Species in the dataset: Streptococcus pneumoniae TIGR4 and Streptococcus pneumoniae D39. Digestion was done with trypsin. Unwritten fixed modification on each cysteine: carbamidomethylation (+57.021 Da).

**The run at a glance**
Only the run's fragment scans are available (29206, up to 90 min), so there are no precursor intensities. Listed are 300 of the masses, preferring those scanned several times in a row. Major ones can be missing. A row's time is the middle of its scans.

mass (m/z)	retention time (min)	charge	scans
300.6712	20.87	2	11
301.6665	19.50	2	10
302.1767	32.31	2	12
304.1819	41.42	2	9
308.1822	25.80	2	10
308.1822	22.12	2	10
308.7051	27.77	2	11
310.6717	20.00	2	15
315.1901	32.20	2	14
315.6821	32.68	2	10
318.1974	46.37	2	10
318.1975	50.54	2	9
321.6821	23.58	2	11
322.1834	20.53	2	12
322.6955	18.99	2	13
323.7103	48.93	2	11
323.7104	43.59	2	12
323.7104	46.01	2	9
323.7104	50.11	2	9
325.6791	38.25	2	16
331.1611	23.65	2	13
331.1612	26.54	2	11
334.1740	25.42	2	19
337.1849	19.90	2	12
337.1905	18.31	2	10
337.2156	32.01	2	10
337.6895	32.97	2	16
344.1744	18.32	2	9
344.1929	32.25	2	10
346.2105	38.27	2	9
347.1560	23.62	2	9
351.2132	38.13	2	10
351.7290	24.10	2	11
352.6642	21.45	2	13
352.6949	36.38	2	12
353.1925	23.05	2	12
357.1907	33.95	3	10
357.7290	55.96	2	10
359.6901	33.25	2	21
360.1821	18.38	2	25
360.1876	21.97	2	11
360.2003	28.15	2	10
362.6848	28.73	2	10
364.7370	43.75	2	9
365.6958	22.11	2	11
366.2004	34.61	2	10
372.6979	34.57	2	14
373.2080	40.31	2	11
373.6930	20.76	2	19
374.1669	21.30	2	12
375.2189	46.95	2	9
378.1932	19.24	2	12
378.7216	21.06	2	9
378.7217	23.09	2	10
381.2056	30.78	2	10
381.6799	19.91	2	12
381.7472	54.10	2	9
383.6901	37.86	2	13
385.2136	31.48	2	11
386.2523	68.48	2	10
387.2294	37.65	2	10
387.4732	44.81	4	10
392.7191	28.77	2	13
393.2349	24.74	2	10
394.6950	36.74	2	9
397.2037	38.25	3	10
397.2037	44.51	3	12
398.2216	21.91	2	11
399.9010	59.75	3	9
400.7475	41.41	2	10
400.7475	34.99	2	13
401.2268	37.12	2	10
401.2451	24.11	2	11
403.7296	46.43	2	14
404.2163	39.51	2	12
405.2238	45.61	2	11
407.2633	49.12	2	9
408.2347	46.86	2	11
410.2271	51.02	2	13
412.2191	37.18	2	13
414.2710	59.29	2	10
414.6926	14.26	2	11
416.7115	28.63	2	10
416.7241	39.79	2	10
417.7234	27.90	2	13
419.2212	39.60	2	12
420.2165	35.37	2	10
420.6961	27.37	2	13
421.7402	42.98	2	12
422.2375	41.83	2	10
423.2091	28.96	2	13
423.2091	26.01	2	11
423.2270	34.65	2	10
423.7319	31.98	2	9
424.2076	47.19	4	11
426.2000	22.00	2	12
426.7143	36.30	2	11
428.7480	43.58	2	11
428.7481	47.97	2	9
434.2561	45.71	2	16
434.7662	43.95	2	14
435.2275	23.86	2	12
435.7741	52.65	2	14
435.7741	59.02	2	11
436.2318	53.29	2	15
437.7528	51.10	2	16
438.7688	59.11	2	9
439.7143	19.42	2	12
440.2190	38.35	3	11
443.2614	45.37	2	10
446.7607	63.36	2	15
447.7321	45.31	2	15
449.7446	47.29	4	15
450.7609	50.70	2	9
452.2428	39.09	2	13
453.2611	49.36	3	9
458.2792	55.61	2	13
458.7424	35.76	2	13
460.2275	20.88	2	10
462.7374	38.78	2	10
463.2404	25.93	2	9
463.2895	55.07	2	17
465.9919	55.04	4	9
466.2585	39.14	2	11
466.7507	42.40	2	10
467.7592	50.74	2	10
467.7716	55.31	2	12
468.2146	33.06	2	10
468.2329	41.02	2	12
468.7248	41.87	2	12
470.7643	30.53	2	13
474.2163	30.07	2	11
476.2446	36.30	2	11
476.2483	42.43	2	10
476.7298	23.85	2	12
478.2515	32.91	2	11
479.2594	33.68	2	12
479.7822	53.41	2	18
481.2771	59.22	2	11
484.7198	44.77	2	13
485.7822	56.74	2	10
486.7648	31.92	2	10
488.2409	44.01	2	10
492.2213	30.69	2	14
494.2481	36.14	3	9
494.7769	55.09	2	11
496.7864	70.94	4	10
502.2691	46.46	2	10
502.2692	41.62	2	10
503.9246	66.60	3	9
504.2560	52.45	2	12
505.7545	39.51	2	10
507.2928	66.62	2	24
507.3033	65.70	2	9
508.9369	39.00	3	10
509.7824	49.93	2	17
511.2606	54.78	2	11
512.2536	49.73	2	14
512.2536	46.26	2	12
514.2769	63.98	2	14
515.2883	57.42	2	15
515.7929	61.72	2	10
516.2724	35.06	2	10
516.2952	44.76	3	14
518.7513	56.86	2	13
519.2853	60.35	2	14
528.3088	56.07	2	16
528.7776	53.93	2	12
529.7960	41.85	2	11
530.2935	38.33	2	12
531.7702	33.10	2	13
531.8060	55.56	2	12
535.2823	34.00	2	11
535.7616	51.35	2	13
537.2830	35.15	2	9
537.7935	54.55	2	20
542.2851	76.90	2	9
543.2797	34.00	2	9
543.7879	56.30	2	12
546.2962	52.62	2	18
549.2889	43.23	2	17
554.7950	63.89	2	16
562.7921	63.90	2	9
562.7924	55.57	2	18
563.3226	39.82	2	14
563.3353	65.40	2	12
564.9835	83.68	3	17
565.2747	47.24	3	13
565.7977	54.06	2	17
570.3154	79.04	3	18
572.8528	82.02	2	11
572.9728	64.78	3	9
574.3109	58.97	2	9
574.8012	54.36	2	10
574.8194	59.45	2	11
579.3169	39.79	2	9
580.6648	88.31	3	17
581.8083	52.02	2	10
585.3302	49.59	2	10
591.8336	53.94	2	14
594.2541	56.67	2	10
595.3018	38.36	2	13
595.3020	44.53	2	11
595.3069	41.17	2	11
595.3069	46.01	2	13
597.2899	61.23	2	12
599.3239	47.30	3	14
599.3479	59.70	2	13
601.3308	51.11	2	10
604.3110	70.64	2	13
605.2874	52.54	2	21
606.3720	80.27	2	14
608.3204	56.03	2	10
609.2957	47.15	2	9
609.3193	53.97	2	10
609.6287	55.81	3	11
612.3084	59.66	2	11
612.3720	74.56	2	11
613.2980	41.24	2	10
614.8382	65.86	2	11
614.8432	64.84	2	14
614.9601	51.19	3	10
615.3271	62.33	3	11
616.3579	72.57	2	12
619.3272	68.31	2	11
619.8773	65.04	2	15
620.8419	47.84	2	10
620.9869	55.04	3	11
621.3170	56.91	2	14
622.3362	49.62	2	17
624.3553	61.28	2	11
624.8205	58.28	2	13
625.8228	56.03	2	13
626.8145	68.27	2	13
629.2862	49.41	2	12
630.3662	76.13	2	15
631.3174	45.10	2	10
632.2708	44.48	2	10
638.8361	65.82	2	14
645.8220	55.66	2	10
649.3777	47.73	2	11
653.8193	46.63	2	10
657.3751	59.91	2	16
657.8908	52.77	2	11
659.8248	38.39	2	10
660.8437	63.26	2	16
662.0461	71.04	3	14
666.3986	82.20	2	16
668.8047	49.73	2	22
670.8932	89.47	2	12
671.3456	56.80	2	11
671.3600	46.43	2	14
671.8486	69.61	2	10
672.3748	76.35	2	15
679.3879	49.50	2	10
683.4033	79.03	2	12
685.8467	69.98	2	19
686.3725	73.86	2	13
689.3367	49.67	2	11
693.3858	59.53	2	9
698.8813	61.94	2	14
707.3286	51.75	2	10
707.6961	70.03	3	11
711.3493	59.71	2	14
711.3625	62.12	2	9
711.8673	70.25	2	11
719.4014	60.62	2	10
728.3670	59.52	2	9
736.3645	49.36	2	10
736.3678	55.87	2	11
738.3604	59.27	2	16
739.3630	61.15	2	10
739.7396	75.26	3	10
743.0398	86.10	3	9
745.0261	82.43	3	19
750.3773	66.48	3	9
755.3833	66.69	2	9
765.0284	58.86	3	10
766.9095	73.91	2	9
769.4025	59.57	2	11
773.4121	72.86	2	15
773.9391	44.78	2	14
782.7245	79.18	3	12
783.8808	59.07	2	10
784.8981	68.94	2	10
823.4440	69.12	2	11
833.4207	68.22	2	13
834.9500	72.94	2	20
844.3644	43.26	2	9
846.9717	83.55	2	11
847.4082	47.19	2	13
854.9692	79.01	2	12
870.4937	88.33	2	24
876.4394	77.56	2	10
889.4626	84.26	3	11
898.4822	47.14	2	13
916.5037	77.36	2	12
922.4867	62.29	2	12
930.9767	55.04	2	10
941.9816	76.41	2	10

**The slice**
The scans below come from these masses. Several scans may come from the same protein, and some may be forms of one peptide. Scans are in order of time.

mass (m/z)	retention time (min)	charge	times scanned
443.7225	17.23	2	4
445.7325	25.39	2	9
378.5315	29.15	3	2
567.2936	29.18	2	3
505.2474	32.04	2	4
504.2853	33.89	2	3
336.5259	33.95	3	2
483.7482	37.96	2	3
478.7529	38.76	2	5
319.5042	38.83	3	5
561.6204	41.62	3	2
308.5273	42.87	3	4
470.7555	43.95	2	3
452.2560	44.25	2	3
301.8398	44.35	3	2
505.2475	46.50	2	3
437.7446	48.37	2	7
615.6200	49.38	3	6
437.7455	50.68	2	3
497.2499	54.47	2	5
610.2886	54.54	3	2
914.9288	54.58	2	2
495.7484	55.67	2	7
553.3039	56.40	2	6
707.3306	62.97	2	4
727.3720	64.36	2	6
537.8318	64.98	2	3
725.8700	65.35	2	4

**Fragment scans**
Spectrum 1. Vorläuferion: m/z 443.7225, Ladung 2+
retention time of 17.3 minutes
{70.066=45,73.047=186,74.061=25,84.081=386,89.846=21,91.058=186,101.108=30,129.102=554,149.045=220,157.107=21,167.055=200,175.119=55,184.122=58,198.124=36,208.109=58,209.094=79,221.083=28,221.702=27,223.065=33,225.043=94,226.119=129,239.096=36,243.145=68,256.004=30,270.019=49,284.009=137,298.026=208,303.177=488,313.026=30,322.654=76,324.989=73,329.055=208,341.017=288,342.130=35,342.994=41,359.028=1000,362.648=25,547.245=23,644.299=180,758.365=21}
Assignment: KNPEDQR [98%]
Peak annotations:
| m/z | ion |
|---|---|
| 70.066 | imm P |
| 84.081 | imm K-NH3 |
| 101.108 | a1 |
| 157.107 | y1-H2O |
| 175.119 | y1 |
| 226.119 | b2-NH3 |
| 243.145 | b2 |
| 303.177 | y2 |
| 322.654 | y5++ |
| 547.245 | y4 |
| 644.299 | y5 |

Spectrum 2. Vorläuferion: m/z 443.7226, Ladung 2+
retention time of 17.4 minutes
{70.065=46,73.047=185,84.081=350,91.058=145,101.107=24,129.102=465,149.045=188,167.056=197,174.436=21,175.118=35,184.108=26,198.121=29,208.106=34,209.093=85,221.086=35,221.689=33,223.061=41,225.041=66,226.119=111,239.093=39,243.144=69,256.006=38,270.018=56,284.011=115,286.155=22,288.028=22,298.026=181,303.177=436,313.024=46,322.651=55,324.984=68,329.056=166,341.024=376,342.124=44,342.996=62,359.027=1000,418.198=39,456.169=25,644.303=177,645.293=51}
The same precursor as scan 1 and at about the same time. The peaks in common include scan 1's b2, y1, y2, y5 and y5++.
Assignment: KNPEDQR [98%]
Peak annotations:
| m/z | ion |
|---|---|
| 70.065 | imm P |
| 84.081 | imm K-NH3 |
| 101.107 | a1 |
| 175.118 | y1 |
| 226.119 | b2-NH3 |
| 243.144 | b2 |
| 286.155 | y2-NH3 |
| 303.177 | y2 |
| 322.651 | y5++ |
| 418.198 | y3 |
| 644.303 | y5 |

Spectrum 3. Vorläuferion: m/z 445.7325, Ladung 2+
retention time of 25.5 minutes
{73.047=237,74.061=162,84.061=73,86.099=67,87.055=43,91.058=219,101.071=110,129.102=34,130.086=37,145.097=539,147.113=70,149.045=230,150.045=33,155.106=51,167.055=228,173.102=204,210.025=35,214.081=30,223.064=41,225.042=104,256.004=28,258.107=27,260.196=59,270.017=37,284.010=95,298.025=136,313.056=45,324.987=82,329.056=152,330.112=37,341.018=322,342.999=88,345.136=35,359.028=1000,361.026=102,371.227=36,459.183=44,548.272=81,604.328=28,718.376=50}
Assignment: TANSQELK [99%]
Peak annotations:
| m/z | ion |
|---|---|
| 74.061 | a1 |
| 86.099 | imm L/I |
| 87.055 | imm N |
| 101.071 | imm Q |
| 129.102 | y1-H2O |
| 130.086 | y1-NH3 |
| 145.097 | a2 |
| 147.113 | y1 |
| 260.196 | y2 |
| 371.227 | y3-H2O |
| 459.183 | int(NSQE) |
| 604.328 | y5 |
| 718.376 | y6 |

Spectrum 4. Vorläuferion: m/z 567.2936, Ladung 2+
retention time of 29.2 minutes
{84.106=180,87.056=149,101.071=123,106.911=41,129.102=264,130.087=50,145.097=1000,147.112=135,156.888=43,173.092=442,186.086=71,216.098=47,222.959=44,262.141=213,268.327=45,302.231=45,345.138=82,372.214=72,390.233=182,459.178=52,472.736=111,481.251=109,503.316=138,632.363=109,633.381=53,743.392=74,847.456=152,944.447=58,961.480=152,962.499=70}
Compared with scan 3, this peptide measures about 243.12 Da heavier. Recurring here: that scan's y1. Shifted by that mass: scan 3's y2 to 503.316 (y4 here), y5 to 847.456 (y7 here), y6 to 961.480 (y8 here).
Assignment: TANSQELKDK [99%]
Peak annotations:
| m/z | ion |
|---|---|
| 87.056 | imm N |
| 101.071 | imm Q |
| 129.102 | y1-H2O |
| 130.087 | y1-NH3 |
| 145.097 | a2 |
| 147.112 | y1 |
| 173.092 | b2 |
| 186.086 | int(AN) |
| 216.098 | int(SQ) |
| 262.141 | y2 |
| 345.138 | int(SQE) |
| 390.233 | y3 |
| 472.736 | y8-NH3++ |
| 481.251 | y8++ |
| 503.316 | y4 |
| 632.363 | y5 |
| 743.392 | y6-NH3 |
| 847.456 | y7 |
| 961.480 | y8 |

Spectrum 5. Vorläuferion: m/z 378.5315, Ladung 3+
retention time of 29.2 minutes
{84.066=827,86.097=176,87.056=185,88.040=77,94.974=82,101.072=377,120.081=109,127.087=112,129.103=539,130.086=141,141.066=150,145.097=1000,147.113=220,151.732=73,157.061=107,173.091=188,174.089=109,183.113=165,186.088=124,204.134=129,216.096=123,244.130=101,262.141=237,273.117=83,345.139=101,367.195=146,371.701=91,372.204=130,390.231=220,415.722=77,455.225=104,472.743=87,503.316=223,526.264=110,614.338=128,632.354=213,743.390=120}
Same neutral mass as scan 4, in a different charge state and at about the same time. The peaks in common include that scan's b2, y1, y2, y3, y4 and y5.
Assignment: TANSQELKDK [99%]
Peak annotations:
| m/z | ion |
|---|---|
| 86.097 | imm L/I |
| 87.056 | imm N |
| 101.072 | imm Q |
| 129.103 | y1-H2O |
| 130.086 | y1-NH3 |
| 145.097 | a2 |
| 147.113 | y1 |
| 173.091 | b2 |
| 186.088 | int(AN) |
| 216.096 | int(SQ) |
| 244.130 | y2-H2O |
| 262.141 | y2 |
| 273.117 | int(ANS) |
| 345.139 | int(SQE) |
| 371.701 | y6-H2O++ |
| 372.204 | y6-NH3++ |
| 390.231 | y3 |
| 415.722 | y7-NH3++ |
| 472.743 | y8-NH3++ |
| 503.316 | y4 |
| 614.338 | y5-H2O |
| 632.354 | y5 |
| 743.390 | y6-NH3 |

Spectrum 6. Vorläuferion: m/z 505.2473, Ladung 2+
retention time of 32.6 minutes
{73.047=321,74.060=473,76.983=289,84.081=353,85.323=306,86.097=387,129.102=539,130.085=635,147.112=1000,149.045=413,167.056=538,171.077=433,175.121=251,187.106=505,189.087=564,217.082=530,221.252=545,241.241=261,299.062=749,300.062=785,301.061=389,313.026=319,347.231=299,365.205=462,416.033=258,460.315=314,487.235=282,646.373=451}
Assignment: TDM[Oxidation]GELSIK [99%]
Peak annotations:
| m/z | ion |
|---|---|
| 74.060 | a1 |
| 84.081 | imm K-NH3 |
| 86.097 | imm L/I |
| 129.102 | y1-H2O |
| 130.085 | y1-NH3 |
| 147.112 | y1 |
| 189.087 | a2 |
| 217.082 | b2 |
| 347.231 | y3 |
| 460.315 | y4 |
| 646.373 | y6 |

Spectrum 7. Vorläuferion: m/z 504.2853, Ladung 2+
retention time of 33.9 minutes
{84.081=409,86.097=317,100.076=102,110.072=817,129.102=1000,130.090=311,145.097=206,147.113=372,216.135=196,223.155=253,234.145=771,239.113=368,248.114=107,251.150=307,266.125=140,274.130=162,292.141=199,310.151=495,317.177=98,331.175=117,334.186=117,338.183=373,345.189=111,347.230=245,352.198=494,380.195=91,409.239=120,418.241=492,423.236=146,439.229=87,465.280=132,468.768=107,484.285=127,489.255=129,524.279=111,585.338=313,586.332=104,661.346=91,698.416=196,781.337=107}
Assignment: ATHITHLSK [99%]
Peak annotations:
| m/z | ion |
|---|---|
| 84.081 | imm K-NH3 |
| 86.097 | imm L/I |
| 110.072 | imm H |
| 129.102 | y1-H2O |
| 145.097 | a2 |
| 147.113 | y1 |
| 216.135 | y2-H2O |
| 223.155 | int(HI-CO) |
| 234.145 | y2 |
| 239.113 | int(TH) |
| 251.150 | int(HI) |
| 292.141 | b3-H2O |
| 310.151 | b3 |
| 331.175 | b6++ |
| 334.186 | int(THI-H2O) |
| 338.183 | int(HLS) |
| 347.230 | y3 |
| 352.198 | int(THI) |
| 409.239 | y7-H2O++ |
| 418.241 | y7++ |
| 423.236 | b4 |
| 439.229 | int(THLS) |
| 465.280 | int(ITHL) |
| 468.768 | y8++ |
| 484.285 | y4 |
| 489.255 | int(HITH) |
| 524.279 | b5 |
| 585.338 | y5 |
| 661.346 | b6 |
| 698.416 | y6 |

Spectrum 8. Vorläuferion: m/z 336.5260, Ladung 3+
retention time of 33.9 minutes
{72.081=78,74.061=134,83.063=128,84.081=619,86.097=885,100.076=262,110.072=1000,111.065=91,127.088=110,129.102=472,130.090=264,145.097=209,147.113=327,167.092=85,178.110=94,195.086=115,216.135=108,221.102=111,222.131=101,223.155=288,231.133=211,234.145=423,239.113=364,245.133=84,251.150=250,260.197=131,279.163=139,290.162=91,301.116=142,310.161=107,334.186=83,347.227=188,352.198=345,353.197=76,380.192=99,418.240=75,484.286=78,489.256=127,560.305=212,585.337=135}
Same neutral mass as scan 7, at another charge and at about the same time. Recurring here: scan 7's y1, y2, y3, y4, y5 and y7++.
Assignment: ATHITHLSK [99%]
Peak annotations:
| m/z | ion |
|---|---|
| 74.061 | y1++ |
| 84.081 | imm K-NH3 |
| 86.097 | imm L/I |
| 110.072 | imm H |
| 129.102 | y1-H2O |
| 145.097 | a2 |
| 147.113 | y1 |
| 216.135 | y2-H2O |
| 221.102 | int(TH-H2O) |
| 223.155 | int(HI-CO) |
| 234.145 | y2 |
| 239.113 | int(TH) |
| 251.150 | int(HI) |
| 279.163 | y7+++ |
| 334.186 | int(THI-H2O) |
| 347.227 | y3 |
| 352.198 | int(THI) |
| 418.240 | y7++ |
| 484.286 | y4 |
| 489.256 | int(HITH) |
| 585.337 | y5 |

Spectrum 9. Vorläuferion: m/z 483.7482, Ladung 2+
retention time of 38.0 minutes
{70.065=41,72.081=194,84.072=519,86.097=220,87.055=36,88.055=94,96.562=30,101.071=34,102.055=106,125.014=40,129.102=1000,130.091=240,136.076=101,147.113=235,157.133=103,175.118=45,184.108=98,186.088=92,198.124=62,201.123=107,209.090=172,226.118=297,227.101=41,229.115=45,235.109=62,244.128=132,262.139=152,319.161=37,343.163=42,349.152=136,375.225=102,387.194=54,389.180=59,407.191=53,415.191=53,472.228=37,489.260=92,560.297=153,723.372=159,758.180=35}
Assignment: DKYANLDK [99%]
Peak annotations:
| m/z | ion |
|---|---|
| 86.097 | imm L/I |
| 87.055 | imm N |
| 129.102 | y1-H2O |
| 136.076 | imm Y |
| 147.113 | y1 |
| 226.118 | b2-H2O |
| 227.101 | b2-NH3 |
| 244.128 | b2 |
| 262.139 | y2 |
| 343.163 | int(NLD) |
| 349.152 | int(YAN) |
| 375.225 | y3 |
| 389.180 | b3-H2O |
| 407.191 | b3 |
| 489.260 | y4 |
| 560.297 | y5 |
| 723.372 | y6 |

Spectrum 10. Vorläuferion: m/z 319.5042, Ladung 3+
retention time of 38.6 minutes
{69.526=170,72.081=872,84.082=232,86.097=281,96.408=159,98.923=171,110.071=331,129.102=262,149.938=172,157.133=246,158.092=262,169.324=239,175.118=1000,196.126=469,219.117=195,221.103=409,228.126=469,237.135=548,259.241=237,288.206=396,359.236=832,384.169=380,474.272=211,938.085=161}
Assignment: VHM[Oxidation]VDAIR [99%]
Peak annotations:
| m/z | ion |
|---|---|
| 72.081 | imm V |
| 86.097 | imm L/I |
| 110.071 | imm H |
| 158.092 | y1-NH3 |
| 175.118 | y1 |
| 237.135 | b2 |
| 288.206 | y2 |
| 359.236 | y3 |
| 384.169 | b3 |
| 474.272 | y4 |

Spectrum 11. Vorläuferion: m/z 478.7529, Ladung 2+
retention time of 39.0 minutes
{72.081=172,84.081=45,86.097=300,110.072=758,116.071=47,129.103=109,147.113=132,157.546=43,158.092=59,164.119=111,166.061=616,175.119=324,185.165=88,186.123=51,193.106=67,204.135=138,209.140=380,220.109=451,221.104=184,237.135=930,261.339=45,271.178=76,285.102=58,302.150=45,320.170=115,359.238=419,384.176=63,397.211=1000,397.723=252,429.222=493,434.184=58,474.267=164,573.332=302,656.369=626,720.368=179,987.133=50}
The same neutral mass as scan 10, in a different charge state and at about the same time. Shared peaks include scan 10's b2, b3, y1, y3 and y4.
Assignment: VHM[Oxidation]VDAIR [99%]
Peak annotations:
| m/z | ion |
|---|---|
| 72.081 | imm V |
| 86.097 | imm L/I |
| 110.072 | imm H |
| 158.092 | y1-NH3 |
| 175.119 | y1 |
| 209.140 | a2 |
| 237.135 | b2 |
| 271.178 | y2-NH3 |
| 285.102 | int(HM[Oxidation]) |
| 320.170 | b3-CH4SO |
| 359.238 | y3 |
| 384.176 | b3 |
| 429.222 | y7++ |
| 474.267 | y4 |
| 573.332 | y5 |
| 656.369 | y6-CH4SO |
| 720.368 | y6 |

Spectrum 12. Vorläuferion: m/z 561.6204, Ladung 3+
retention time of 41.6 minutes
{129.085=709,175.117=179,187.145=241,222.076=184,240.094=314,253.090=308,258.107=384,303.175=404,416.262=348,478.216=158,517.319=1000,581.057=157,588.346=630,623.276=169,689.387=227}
Assignment: EQLHDKNETATIAGR [99%]
Peak annotations:
| m/z | ion |
|---|---|
| 175.117 | y1 |
| 240.094 | b2-H2O |
| 253.090 | int(HD) |
| 258.107 | b2 |
| 303.175 | y3 |
| 416.262 | y4 |
| 588.346 | y6 |
| 623.276 | b5 |
| 689.387 | y7 |

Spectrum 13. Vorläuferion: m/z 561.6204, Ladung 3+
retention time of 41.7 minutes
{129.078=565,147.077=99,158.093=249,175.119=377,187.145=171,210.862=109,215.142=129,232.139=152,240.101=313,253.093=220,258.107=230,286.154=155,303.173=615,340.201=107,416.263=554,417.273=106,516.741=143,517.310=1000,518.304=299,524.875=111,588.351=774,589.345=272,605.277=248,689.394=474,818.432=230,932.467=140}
Same precursor as scan 12 and at about the same time. Recurring here: scan 12's b2, y1, y3, y4, y6 and y7.
Assignment: EQLHDKNETATIAGR [99%]
Peak annotations:
| m/z | ion |
|---|---|
| 158.093 | y1-NH3 |
| 175.119 | y1 |
| 232.139 | y2 |
| 240.101 | b2-H2O |
| 253.093 | int(HD) |
| 258.107 | b2 |
| 286.154 | y3-NH3 |
| 303.173 | y3 |
| 416.263 | y4 |
| 517.310 | y5 |
| 588.351 | y6 |
| 605.277 | b5-H2O |
| 689.394 | y7 |
| 818.432 | y8 |
| 932.467 | y9 |

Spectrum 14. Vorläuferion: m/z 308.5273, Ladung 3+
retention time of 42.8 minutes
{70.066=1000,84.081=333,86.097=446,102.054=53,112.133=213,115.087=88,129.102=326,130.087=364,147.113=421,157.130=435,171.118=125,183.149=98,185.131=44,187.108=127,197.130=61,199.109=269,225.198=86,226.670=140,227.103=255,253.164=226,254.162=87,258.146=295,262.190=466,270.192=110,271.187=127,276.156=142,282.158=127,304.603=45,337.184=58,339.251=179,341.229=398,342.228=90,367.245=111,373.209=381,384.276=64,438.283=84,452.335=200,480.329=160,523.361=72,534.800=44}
Assignment: ALRPLPEK [99%]
Peak annotations:
| m/z | ion |
|---|---|
| 70.066 | imm P |
| 84.081 | imm K-NH3 |
| 86.097 | imm L/I |
| 102.054 | imm E |
| 129.102 | y1-H2O |
| 130.087 | y1-NH3 |
| 147.113 | y1 |
| 171.118 | b3++ |
| 185.131 | b2 |
| 187.108 | y3++ |
| 199.109 | int(PE-CO) |
| 227.103 | int(PE) |
| 254.162 | int(RP) |
| 258.146 | y2-H2O |
| 270.192 | int(LR) |
| 276.156 | y2 |
| 341.229 | b3 |
| 367.245 | int(LRP) |
| 373.209 | y3 |
| 438.283 | b4 |
| 480.329 | int(LRPL) |

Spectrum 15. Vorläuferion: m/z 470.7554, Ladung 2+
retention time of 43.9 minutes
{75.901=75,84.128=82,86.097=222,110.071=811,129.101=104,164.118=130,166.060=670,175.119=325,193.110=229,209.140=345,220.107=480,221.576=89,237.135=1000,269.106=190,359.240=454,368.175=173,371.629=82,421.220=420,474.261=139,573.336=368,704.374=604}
Relative to scan 10, the neutral mass is about 15.99 Da lighter. The peaks in common include that scan's b2, y1, y3 and y4. Shifted by that mass: scan 10's b3 to 368.175.
Assignment: VHMVDAIR [99%]
Peak annotations:
| m/z | ion |
|---|---|
| 86.097 | imm L/I |
| 110.071 | imm H |
| 175.119 | y1 |
| 209.140 | a2 |
| 237.135 | b2 |
| 269.106 | int(HM) |
| 359.240 | y3 |
| 368.175 | b3 |
| 421.220 | y7++ |
| 474.261 | y4 |
| 573.336 | y5 |
| 704.374 | y6 |

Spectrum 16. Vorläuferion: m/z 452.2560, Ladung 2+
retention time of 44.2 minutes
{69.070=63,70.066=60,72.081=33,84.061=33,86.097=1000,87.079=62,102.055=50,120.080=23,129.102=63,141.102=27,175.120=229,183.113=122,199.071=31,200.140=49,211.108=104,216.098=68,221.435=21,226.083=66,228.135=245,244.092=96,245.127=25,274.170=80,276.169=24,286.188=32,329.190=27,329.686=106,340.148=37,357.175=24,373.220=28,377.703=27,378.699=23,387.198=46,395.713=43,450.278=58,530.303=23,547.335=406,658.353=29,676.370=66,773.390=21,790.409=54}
Assignment: INEPFKR [99%]
Peak annotations:
| m/z | ion |
|---|---|
| 70.066 | imm P |
| 86.097 | imm L/I |
| 102.055 | imm E |
| 120.080 | imm F |
| 175.120 | y1 |
| 200.140 | a2 |
| 211.108 | b2-NH3 |
| 216.098 | int(NE-CO) |
| 226.083 | int(NE-H2O) |
| 228.135 | b2 |
| 244.092 | int(NE) |
| 245.127 | int(PF) |
| 274.170 | y4++ |
| 276.169 | int(FK) |
| 286.188 | y2-NH3 |
| 329.686 | y5-H2O++ |
| 340.148 | b3-NH3 |
| 357.175 | b3 |
| 373.220 | int(PFK) |
| 387.198 | y6-NH3++ |
| 395.713 | y6++ |
| 450.278 | y3 |
| 530.303 | y4-NH3 |
| 547.335 | y4 |
| 676.370 | y5 |
| 773.390 | y6-NH3 |
| 790.409 | y6 |

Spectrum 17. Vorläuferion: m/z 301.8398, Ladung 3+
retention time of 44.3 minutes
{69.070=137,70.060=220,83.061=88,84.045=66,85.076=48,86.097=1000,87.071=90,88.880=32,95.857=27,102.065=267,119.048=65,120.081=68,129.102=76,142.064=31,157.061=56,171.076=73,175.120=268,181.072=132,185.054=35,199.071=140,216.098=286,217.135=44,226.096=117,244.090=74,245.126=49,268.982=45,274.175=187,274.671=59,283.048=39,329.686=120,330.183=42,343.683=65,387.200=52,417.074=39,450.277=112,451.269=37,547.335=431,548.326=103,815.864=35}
The same neutral mass as scan 16, at another charge and at about the same time. Shared peaks include that scan's y1, y3, y4 and y4++.
Assignment: INEPFKR [80%]
Peak annotations:
| m/z | ion |
|---|---|
| 84.045 | imm E-H2O |
| 86.097 | imm L/I |
| 120.081 | imm F |
| 175.120 | y1 |
| 217.135 | y3-NH3++ |
| 274.175 | y4++ |
| 329.686 | y5-H2O++ |
| 330.183 | y5-NH3++ |
| 387.200 | y6-NH3++ |
| 450.277 | y3 |
| 547.335 | y4 |

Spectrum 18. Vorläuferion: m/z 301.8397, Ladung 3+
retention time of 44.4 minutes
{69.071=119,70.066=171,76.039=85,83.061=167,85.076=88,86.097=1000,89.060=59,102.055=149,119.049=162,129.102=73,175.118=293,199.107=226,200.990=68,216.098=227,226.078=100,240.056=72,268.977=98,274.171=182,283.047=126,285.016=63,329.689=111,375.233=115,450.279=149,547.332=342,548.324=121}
Same neutral mass as scan 16, in a different charge state and at about the same time. Shared peaks include scan 16's y1, y3, y4 and y4++.
Assignment: INEPFKR [85%]
Peak annotations:
| m/z | ion |
|---|---|
| 70.066 | imm P |
| 86.097 | imm L/I |
| 102.055 | imm E |
| 175.118 | y1 |
| 274.171 | y4++ |
| 329.689 | y5-H2O++ |
| 450.279 | y3 |
| 547.332 | y4 |

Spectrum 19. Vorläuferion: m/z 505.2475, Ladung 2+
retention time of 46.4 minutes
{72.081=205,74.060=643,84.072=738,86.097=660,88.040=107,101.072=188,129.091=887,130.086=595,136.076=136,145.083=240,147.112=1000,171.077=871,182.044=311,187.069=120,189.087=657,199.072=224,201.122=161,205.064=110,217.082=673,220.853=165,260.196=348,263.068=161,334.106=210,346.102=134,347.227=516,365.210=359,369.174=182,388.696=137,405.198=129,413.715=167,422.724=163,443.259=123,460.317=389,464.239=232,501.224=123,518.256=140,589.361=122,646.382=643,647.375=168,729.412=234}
The same precursor as scan 6, but 14 min later. Recurring here: that scan's b2, y1, y3, y4 and y6.
Assignment: TDM[Oxidation]GELSIK [99%]
Peak annotations:
| m/z | ion |
|---|---|
| 74.060 | a1 |
| 86.097 | imm L/I |
| 88.040 | imm D |
| 130.086 | y1-NH3 |
| 147.112 | y1 |
| 189.087 | a2 |
| 199.072 | b2-H2O |
| 201.122 | int(LS) |
| 205.064 | int(M[Oxidation]G) |
| 217.082 | b2 |
| 260.196 | y2 |
| 263.068 | int(DM[Oxidation]) |
| 334.106 | int(M[Oxidation]GE) |
| 346.102 | b3-H2O |
| 347.227 | y3 |
| 388.696 | y7-NH3++ |
| 460.317 | y4 |
| 589.361 | y5 |
| 646.382 | y6 |
| 729.412 | y7-CH4SO |

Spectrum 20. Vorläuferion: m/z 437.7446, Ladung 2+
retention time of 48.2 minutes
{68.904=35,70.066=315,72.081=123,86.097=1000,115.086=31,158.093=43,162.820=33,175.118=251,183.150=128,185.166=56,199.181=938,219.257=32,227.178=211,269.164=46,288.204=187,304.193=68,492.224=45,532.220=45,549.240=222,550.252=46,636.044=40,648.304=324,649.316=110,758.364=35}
Assignment: LIVGGMER [99%]
Peak annotations:
| m/z | ion |
|---|---|
| 72.081 | imm V |
| 86.097 | imm L/I |
| 158.093 | y1-NH3 |
| 175.118 | y1 |
| 199.181 | a2 |
| 227.178 | b2 |
| 492.224 | y4 |
| 532.220 | y5-NH3 |
| 549.240 | y5 |
| 648.304 | y6 |

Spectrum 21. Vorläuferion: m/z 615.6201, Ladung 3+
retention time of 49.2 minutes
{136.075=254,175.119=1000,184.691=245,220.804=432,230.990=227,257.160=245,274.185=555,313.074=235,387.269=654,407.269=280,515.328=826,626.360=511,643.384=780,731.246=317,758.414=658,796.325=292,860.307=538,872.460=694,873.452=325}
Assignment: STEHM[Oxidation]EELNDQQIVR [99%]
Peak annotations:
| m/z | ion |
|---|---|
| 175.119 | y1 |
| 257.160 | y2-NH3 |
| 274.185 | y2 |
| 387.269 | y3 |
| 515.328 | y4 |
| 626.360 | y5-NH3 |
| 643.384 | y5 |
| 758.414 | y6 |
| 860.307 | b7 |
| 872.460 | y7 |

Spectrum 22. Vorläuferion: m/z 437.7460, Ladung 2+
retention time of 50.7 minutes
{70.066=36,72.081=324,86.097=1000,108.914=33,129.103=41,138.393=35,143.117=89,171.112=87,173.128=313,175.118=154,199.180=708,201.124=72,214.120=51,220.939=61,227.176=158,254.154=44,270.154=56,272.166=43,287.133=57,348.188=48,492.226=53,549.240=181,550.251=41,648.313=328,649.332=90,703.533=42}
Same precursor as scan 20, but 2 min later. Recurring here: that scan's b2, y1, y4, y5 and y6.
Assignment: LIVGGMER [95%]
Peak annotations:
| m/z | ion |
|---|---|
| 72.081 | imm V |
| 86.097 | imm L/I |
| 175.118 | y1 |
| 199.180 | a2 |
| 214.120 | int(VGG) |
| 227.176 | b2 |
| 287.133 | y2-NH3 |
| 492.226 | y4 |
| 549.240 | y5 |
| 648.313 | y6 |

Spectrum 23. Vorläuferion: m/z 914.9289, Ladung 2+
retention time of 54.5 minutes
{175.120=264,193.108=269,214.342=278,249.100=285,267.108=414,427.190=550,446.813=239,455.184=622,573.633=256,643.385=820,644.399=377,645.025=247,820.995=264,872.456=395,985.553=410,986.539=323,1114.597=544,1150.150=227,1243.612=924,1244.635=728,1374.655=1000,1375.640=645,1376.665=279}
Relative to scan 21, the neutral mass is about 16.00 Da lighter. Recurring here: scan 21's y1, y5 and y7.
Assignment: STEHMEELNDQQIVR [99%]
Peak annotations:
| m/z | ion |
|---|---|
| 175.120 | y1 |
| 267.108 | int(EH) |
| 427.190 | a4 |
| 455.184 | b4 |
| 643.385 | y5 |
| 872.456 | y7 |
| 985.553 | y8 |
| 1114.597 | y9 |
| 1243.612 | y10 |
| 1374.655 | y11 |

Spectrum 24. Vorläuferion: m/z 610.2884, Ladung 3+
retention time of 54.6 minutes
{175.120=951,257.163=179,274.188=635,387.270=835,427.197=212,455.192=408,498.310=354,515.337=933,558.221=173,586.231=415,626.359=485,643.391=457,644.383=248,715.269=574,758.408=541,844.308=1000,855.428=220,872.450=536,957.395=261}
The same neutral mass as scan 23, in a different charge state and at about the same time. The peaks in common include that scan's b4, y1, y5 and y7.
Assignment: STEHMEELNDQQIVR [99%]
Peak annotations:
| m/z | ion |
|---|---|
| 175.120 | y1 |
| 257.163 | y2-NH3 |
| 274.188 | y2 |
| 387.270 | y3 |
| 455.192 | b4 |
| 498.310 | y4-NH3 |
| 515.337 | y4 |
| 586.231 | b5 |
| 626.359 | y5-NH3 |
| 643.391 | y5 |
| 715.269 | b6 |
| 758.408 | y6 |
| 844.308 | b7 |
| 855.428 | y7-NH3 |
| 872.450 | y7 |
| 957.395 | b8 |

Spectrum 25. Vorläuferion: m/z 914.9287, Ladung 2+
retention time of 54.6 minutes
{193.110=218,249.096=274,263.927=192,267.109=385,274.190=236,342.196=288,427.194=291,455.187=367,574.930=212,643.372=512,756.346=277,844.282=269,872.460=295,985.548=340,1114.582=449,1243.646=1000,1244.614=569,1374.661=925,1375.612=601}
The same precursor as scan 23 and at about the same time. Shared peaks include scan 23's b4, y7, y8, y9 and y11.
Assignment: STEHMEELNDQQIVR [90%]
Peak annotations:
| m/z | ion |
|---|---|
| 267.109 | int(EH) |
| 274.190 | y2 |
| 427.194 | a4 |
| 455.187 | b4 |
| 872.460 | y7 |
| 985.548 | y8 |
| 1114.582 | y9 |
| 1243.646 | y10 |
| 1374.661 | y11 |

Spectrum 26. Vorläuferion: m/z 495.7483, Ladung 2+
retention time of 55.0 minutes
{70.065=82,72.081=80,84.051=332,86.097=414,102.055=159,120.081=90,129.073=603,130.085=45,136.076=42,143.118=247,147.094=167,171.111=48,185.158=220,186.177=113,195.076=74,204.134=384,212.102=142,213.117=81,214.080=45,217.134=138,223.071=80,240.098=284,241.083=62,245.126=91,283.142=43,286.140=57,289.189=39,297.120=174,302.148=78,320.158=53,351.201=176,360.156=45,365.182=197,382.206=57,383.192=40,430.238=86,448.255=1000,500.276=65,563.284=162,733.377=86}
Assignment: EQGIDPFGK [99%]
Peak annotations:
| m/z | ion |
|---|---|
| 70.065 | imm P |
| 86.097 | imm L/I |
| 102.055 | a1 |
| 120.081 | imm F |
| 130.085 | y1-NH3 |
| 143.118 | int(GI-CO) |
| 171.111 | int(GI) |
| 204.134 | y2 |
| 240.098 | b2-H2O |
| 241.083 | b2-NH3 |
| 286.140 | int(GID) |
| 297.120 | b3-H2O |
| 302.148 | int(PFG) |
| 351.201 | y3 |
| 360.156 | int(DPF) |
| 383.192 | int(GIDP) |
| 448.255 | y4 |
| 563.284 | y5 |
| 733.377 | y7 |

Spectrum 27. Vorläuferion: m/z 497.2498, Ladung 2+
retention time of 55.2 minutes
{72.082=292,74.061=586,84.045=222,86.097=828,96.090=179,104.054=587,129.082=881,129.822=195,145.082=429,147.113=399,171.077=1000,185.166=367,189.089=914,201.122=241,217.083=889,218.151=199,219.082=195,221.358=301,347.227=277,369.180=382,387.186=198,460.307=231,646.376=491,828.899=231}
Relative to scan 6, the neutral mass is about 16.00 Da lighter. The peaks in common include scan 6's b2, y1, y3, y4 and y6.
Assignment: TDMGELSIK [99%]
Peak annotations:
| m/z | ion |
|---|---|
| 74.061 | a1 |
| 84.045 | imm E-H2O |
| 86.097 | imm L/I |
| 104.054 | imm M |
| 147.113 | y1 |
| 189.089 | a2 |
| 201.122 | int(LS) |
| 217.083 | b2 |
| 347.227 | y3 |
| 387.186 | int(GELS) |
| 460.307 | y4 |
| 646.376 | y6 |

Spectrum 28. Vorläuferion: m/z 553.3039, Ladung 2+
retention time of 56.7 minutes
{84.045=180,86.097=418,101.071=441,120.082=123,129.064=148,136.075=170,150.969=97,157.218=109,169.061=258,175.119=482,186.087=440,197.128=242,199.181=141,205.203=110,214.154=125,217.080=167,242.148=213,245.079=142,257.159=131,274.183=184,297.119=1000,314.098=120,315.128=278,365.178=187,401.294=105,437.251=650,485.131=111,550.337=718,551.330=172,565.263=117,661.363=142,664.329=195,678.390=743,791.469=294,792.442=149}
Assignment: EGQIQIYVR [99%]
Peak annotations:
| m/z | ion |
|---|---|
| 84.045 | imm E-H2O |
| 86.097 | imm L/I |
| 101.071 | imm Q |
| 136.075 | imm Y |
| 169.061 | b2-H2O |
| 175.119 | y1 |
| 186.087 | int(GQ) |
| 214.154 | int(QI-CO) |
| 242.148 | int(QI) |
| 257.159 | y2-NH3 |
| 274.183 | y2 |
| 297.119 | b3-H2O |
| 315.128 | b3 |
| 437.251 | y3 |
| 550.337 | y4 |
| 661.363 | y5-NH3 |
| 678.390 | y5 |
| 791.469 | y6 |

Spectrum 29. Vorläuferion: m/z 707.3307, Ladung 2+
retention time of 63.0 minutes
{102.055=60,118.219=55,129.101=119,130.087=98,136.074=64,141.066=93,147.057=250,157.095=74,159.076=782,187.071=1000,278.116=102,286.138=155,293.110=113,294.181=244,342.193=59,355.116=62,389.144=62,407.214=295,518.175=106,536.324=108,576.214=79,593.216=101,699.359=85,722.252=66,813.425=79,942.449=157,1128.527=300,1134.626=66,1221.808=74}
Assignment: DAVGEENYEIFK [99%]
Peak annotations:
| m/z | ion |
|---|---|
| 102.055 | imm E |
| 129.101 | y1-H2O |
| 130.087 | y1-NH3 |
| 136.074 | imm Y |
| 159.076 | a2 |
| 187.071 | b2 |
| 278.116 | int(NY) |
| 286.138 | b3 |
| 293.110 | int(YE) |
| 294.181 | y2 |
| 407.214 | y6++ |
| 699.359 | y5 |
| 813.425 | y6 |
| 942.449 | y7 |
| 1128.527 | y9 |

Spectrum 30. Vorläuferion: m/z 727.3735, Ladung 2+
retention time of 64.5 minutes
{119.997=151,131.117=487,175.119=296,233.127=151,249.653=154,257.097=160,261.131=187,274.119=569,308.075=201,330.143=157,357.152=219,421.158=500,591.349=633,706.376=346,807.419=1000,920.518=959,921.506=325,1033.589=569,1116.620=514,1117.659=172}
Assignment: LCM[Oxidation]LLTDTTTIR [99%]
Peak annotations:
| m/z | ion |
|---|---|
| 175.119 | y1 |
| 274.119 | b2 |
| 308.075 | int(CM[Oxidation]) |
| 421.158 | b3 |
| 591.349 | y5 |
| 706.376 | y6 |
| 807.419 | y7 |
| 920.518 | y8 |
| 1033.589 | y9 |
| 1116.620 | y10-CH4SO |

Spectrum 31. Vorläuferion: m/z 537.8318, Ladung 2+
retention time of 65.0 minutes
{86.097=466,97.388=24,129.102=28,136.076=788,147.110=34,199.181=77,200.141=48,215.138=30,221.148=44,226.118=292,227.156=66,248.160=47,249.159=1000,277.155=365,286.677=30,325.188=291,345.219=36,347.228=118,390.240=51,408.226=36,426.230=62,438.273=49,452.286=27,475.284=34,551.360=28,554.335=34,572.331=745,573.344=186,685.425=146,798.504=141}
Assignment: YIILPQVTK [99%]
Peak annotations:
| m/z | ion |
|---|---|
| 86.097 | imm L/I |
| 129.102 | y1-H2O |
| 136.076 | imm Y |
| 147.110 | y1 |
| 226.118 | int(PQ) |
| 248.160 | y2 |
| 249.159 | a2 |
| 277.155 | b2 |
| 286.677 | y5++ |
| 325.188 | int(PQV) |
| 347.228 | y3 |
| 390.240 | b3 |
| 438.273 | int(LPQV) |
| 452.286 | int(ILPQ) |
| 475.284 | y4 |
| 554.335 | y5-H2O |
| 572.331 | y5 |
| 685.425 | y6 |
| 798.504 | y7 |

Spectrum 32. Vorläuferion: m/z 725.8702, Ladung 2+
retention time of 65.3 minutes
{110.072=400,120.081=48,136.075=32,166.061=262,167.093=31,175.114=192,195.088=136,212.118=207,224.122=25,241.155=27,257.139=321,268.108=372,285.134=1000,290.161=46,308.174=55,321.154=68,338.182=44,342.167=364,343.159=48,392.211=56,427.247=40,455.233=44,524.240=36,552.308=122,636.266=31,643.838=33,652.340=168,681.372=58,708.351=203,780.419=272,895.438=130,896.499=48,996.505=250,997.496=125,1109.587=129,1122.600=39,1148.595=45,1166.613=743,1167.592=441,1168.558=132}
Assignment: FHGLTDVETIYR [99%]
Peak annotations:
| m/z | ion |
|---|---|
| 110.072 | imm H |
| 120.081 | imm F |
| 136.075 | imm Y |
| 167.093 | int(HG-CO) |
| 195.088 | int(HG) |
| 257.139 | a2 |
| 285.134 | b2 |
| 308.174 | int(HGL) |
| 321.154 | y2-NH3 |
| 338.182 | y2 |
| 427.247 | a4 |
| 455.233 | b4 |
| 552.308 | y4 |
| 652.340 | y11++ |
| 780.419 | y6 |
| 895.438 | y7 |
| 996.505 | y8 |
| 1109.587 | y9 |
| 1148.595 | y10-H2O |
| 1166.613 | y10 |

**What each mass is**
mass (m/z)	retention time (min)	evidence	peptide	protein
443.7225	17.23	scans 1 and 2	KNPEDQR	lysS
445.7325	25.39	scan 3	TANSQELK	lysS
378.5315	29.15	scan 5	TANSQELKDK	lysS
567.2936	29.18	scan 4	TANSQELKDK	lysS
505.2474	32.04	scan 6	TDM[Oxidation]GELSIK	lysS
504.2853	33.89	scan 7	ATHITHLSK	lysS
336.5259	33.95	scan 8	ATHITHLSK	lysS
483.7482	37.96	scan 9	DKYANLDK	lysS
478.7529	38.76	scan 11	VHM[Oxidation]VDAIR	lysS
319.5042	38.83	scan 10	VHM[Oxidation]VDAIR	lysS
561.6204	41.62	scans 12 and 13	EQLHDKNETATIAGR	lysS
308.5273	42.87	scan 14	ALRPLPEK	lysS
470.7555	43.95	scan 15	VHMVDAIR	lysS
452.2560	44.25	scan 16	INEPFKR	lysS
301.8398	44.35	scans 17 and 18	INEPFKR	lysS
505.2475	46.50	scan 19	TDM[Oxidation]GELSIK	lysS
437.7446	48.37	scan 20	LIVGGMER	lysS
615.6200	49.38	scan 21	STEHM[Oxidation]EELNDQQIVR	lysS
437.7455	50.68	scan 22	LIVGGMER	lysS
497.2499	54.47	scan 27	TDMGELSIK	lysS
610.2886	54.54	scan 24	STEHMEELNDQQIVR	lysS
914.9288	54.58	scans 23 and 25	STEHMEELNDQQIVR	lysS
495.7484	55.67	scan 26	EQGIDPFGK	lysS
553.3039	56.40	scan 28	EGQIQIYVR	lysS
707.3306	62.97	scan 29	DAVGEENYEIFK	lysS
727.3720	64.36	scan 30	LCM[Oxidation]LLTDTTTIR	lysS
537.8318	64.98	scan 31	YIILPQVTK	Amino acid ABC transporter, permease protein (A0A0H2ZNY7)
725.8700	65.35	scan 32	FHGLTDVETIYR	lysS

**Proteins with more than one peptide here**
- Scans 1, 2, 3, 4, 5, 6, 7, 8, 9, 10, 11, 12, 13, 14, 15, 16, 18, 19, 20, 21, 22, 23, 24, 25, 26, 27, 28, 29, 30 and 32: 17 peptides of Lysine--tRNA ligase (lysS, Q04LI2). These scans cover residues 2-16, 25-33, 38-68, 87-95, 97-108, 125-162, 241-248, 314-328, 397-403 and 476-487 of its 496 residues. Scan 17 may belong here too.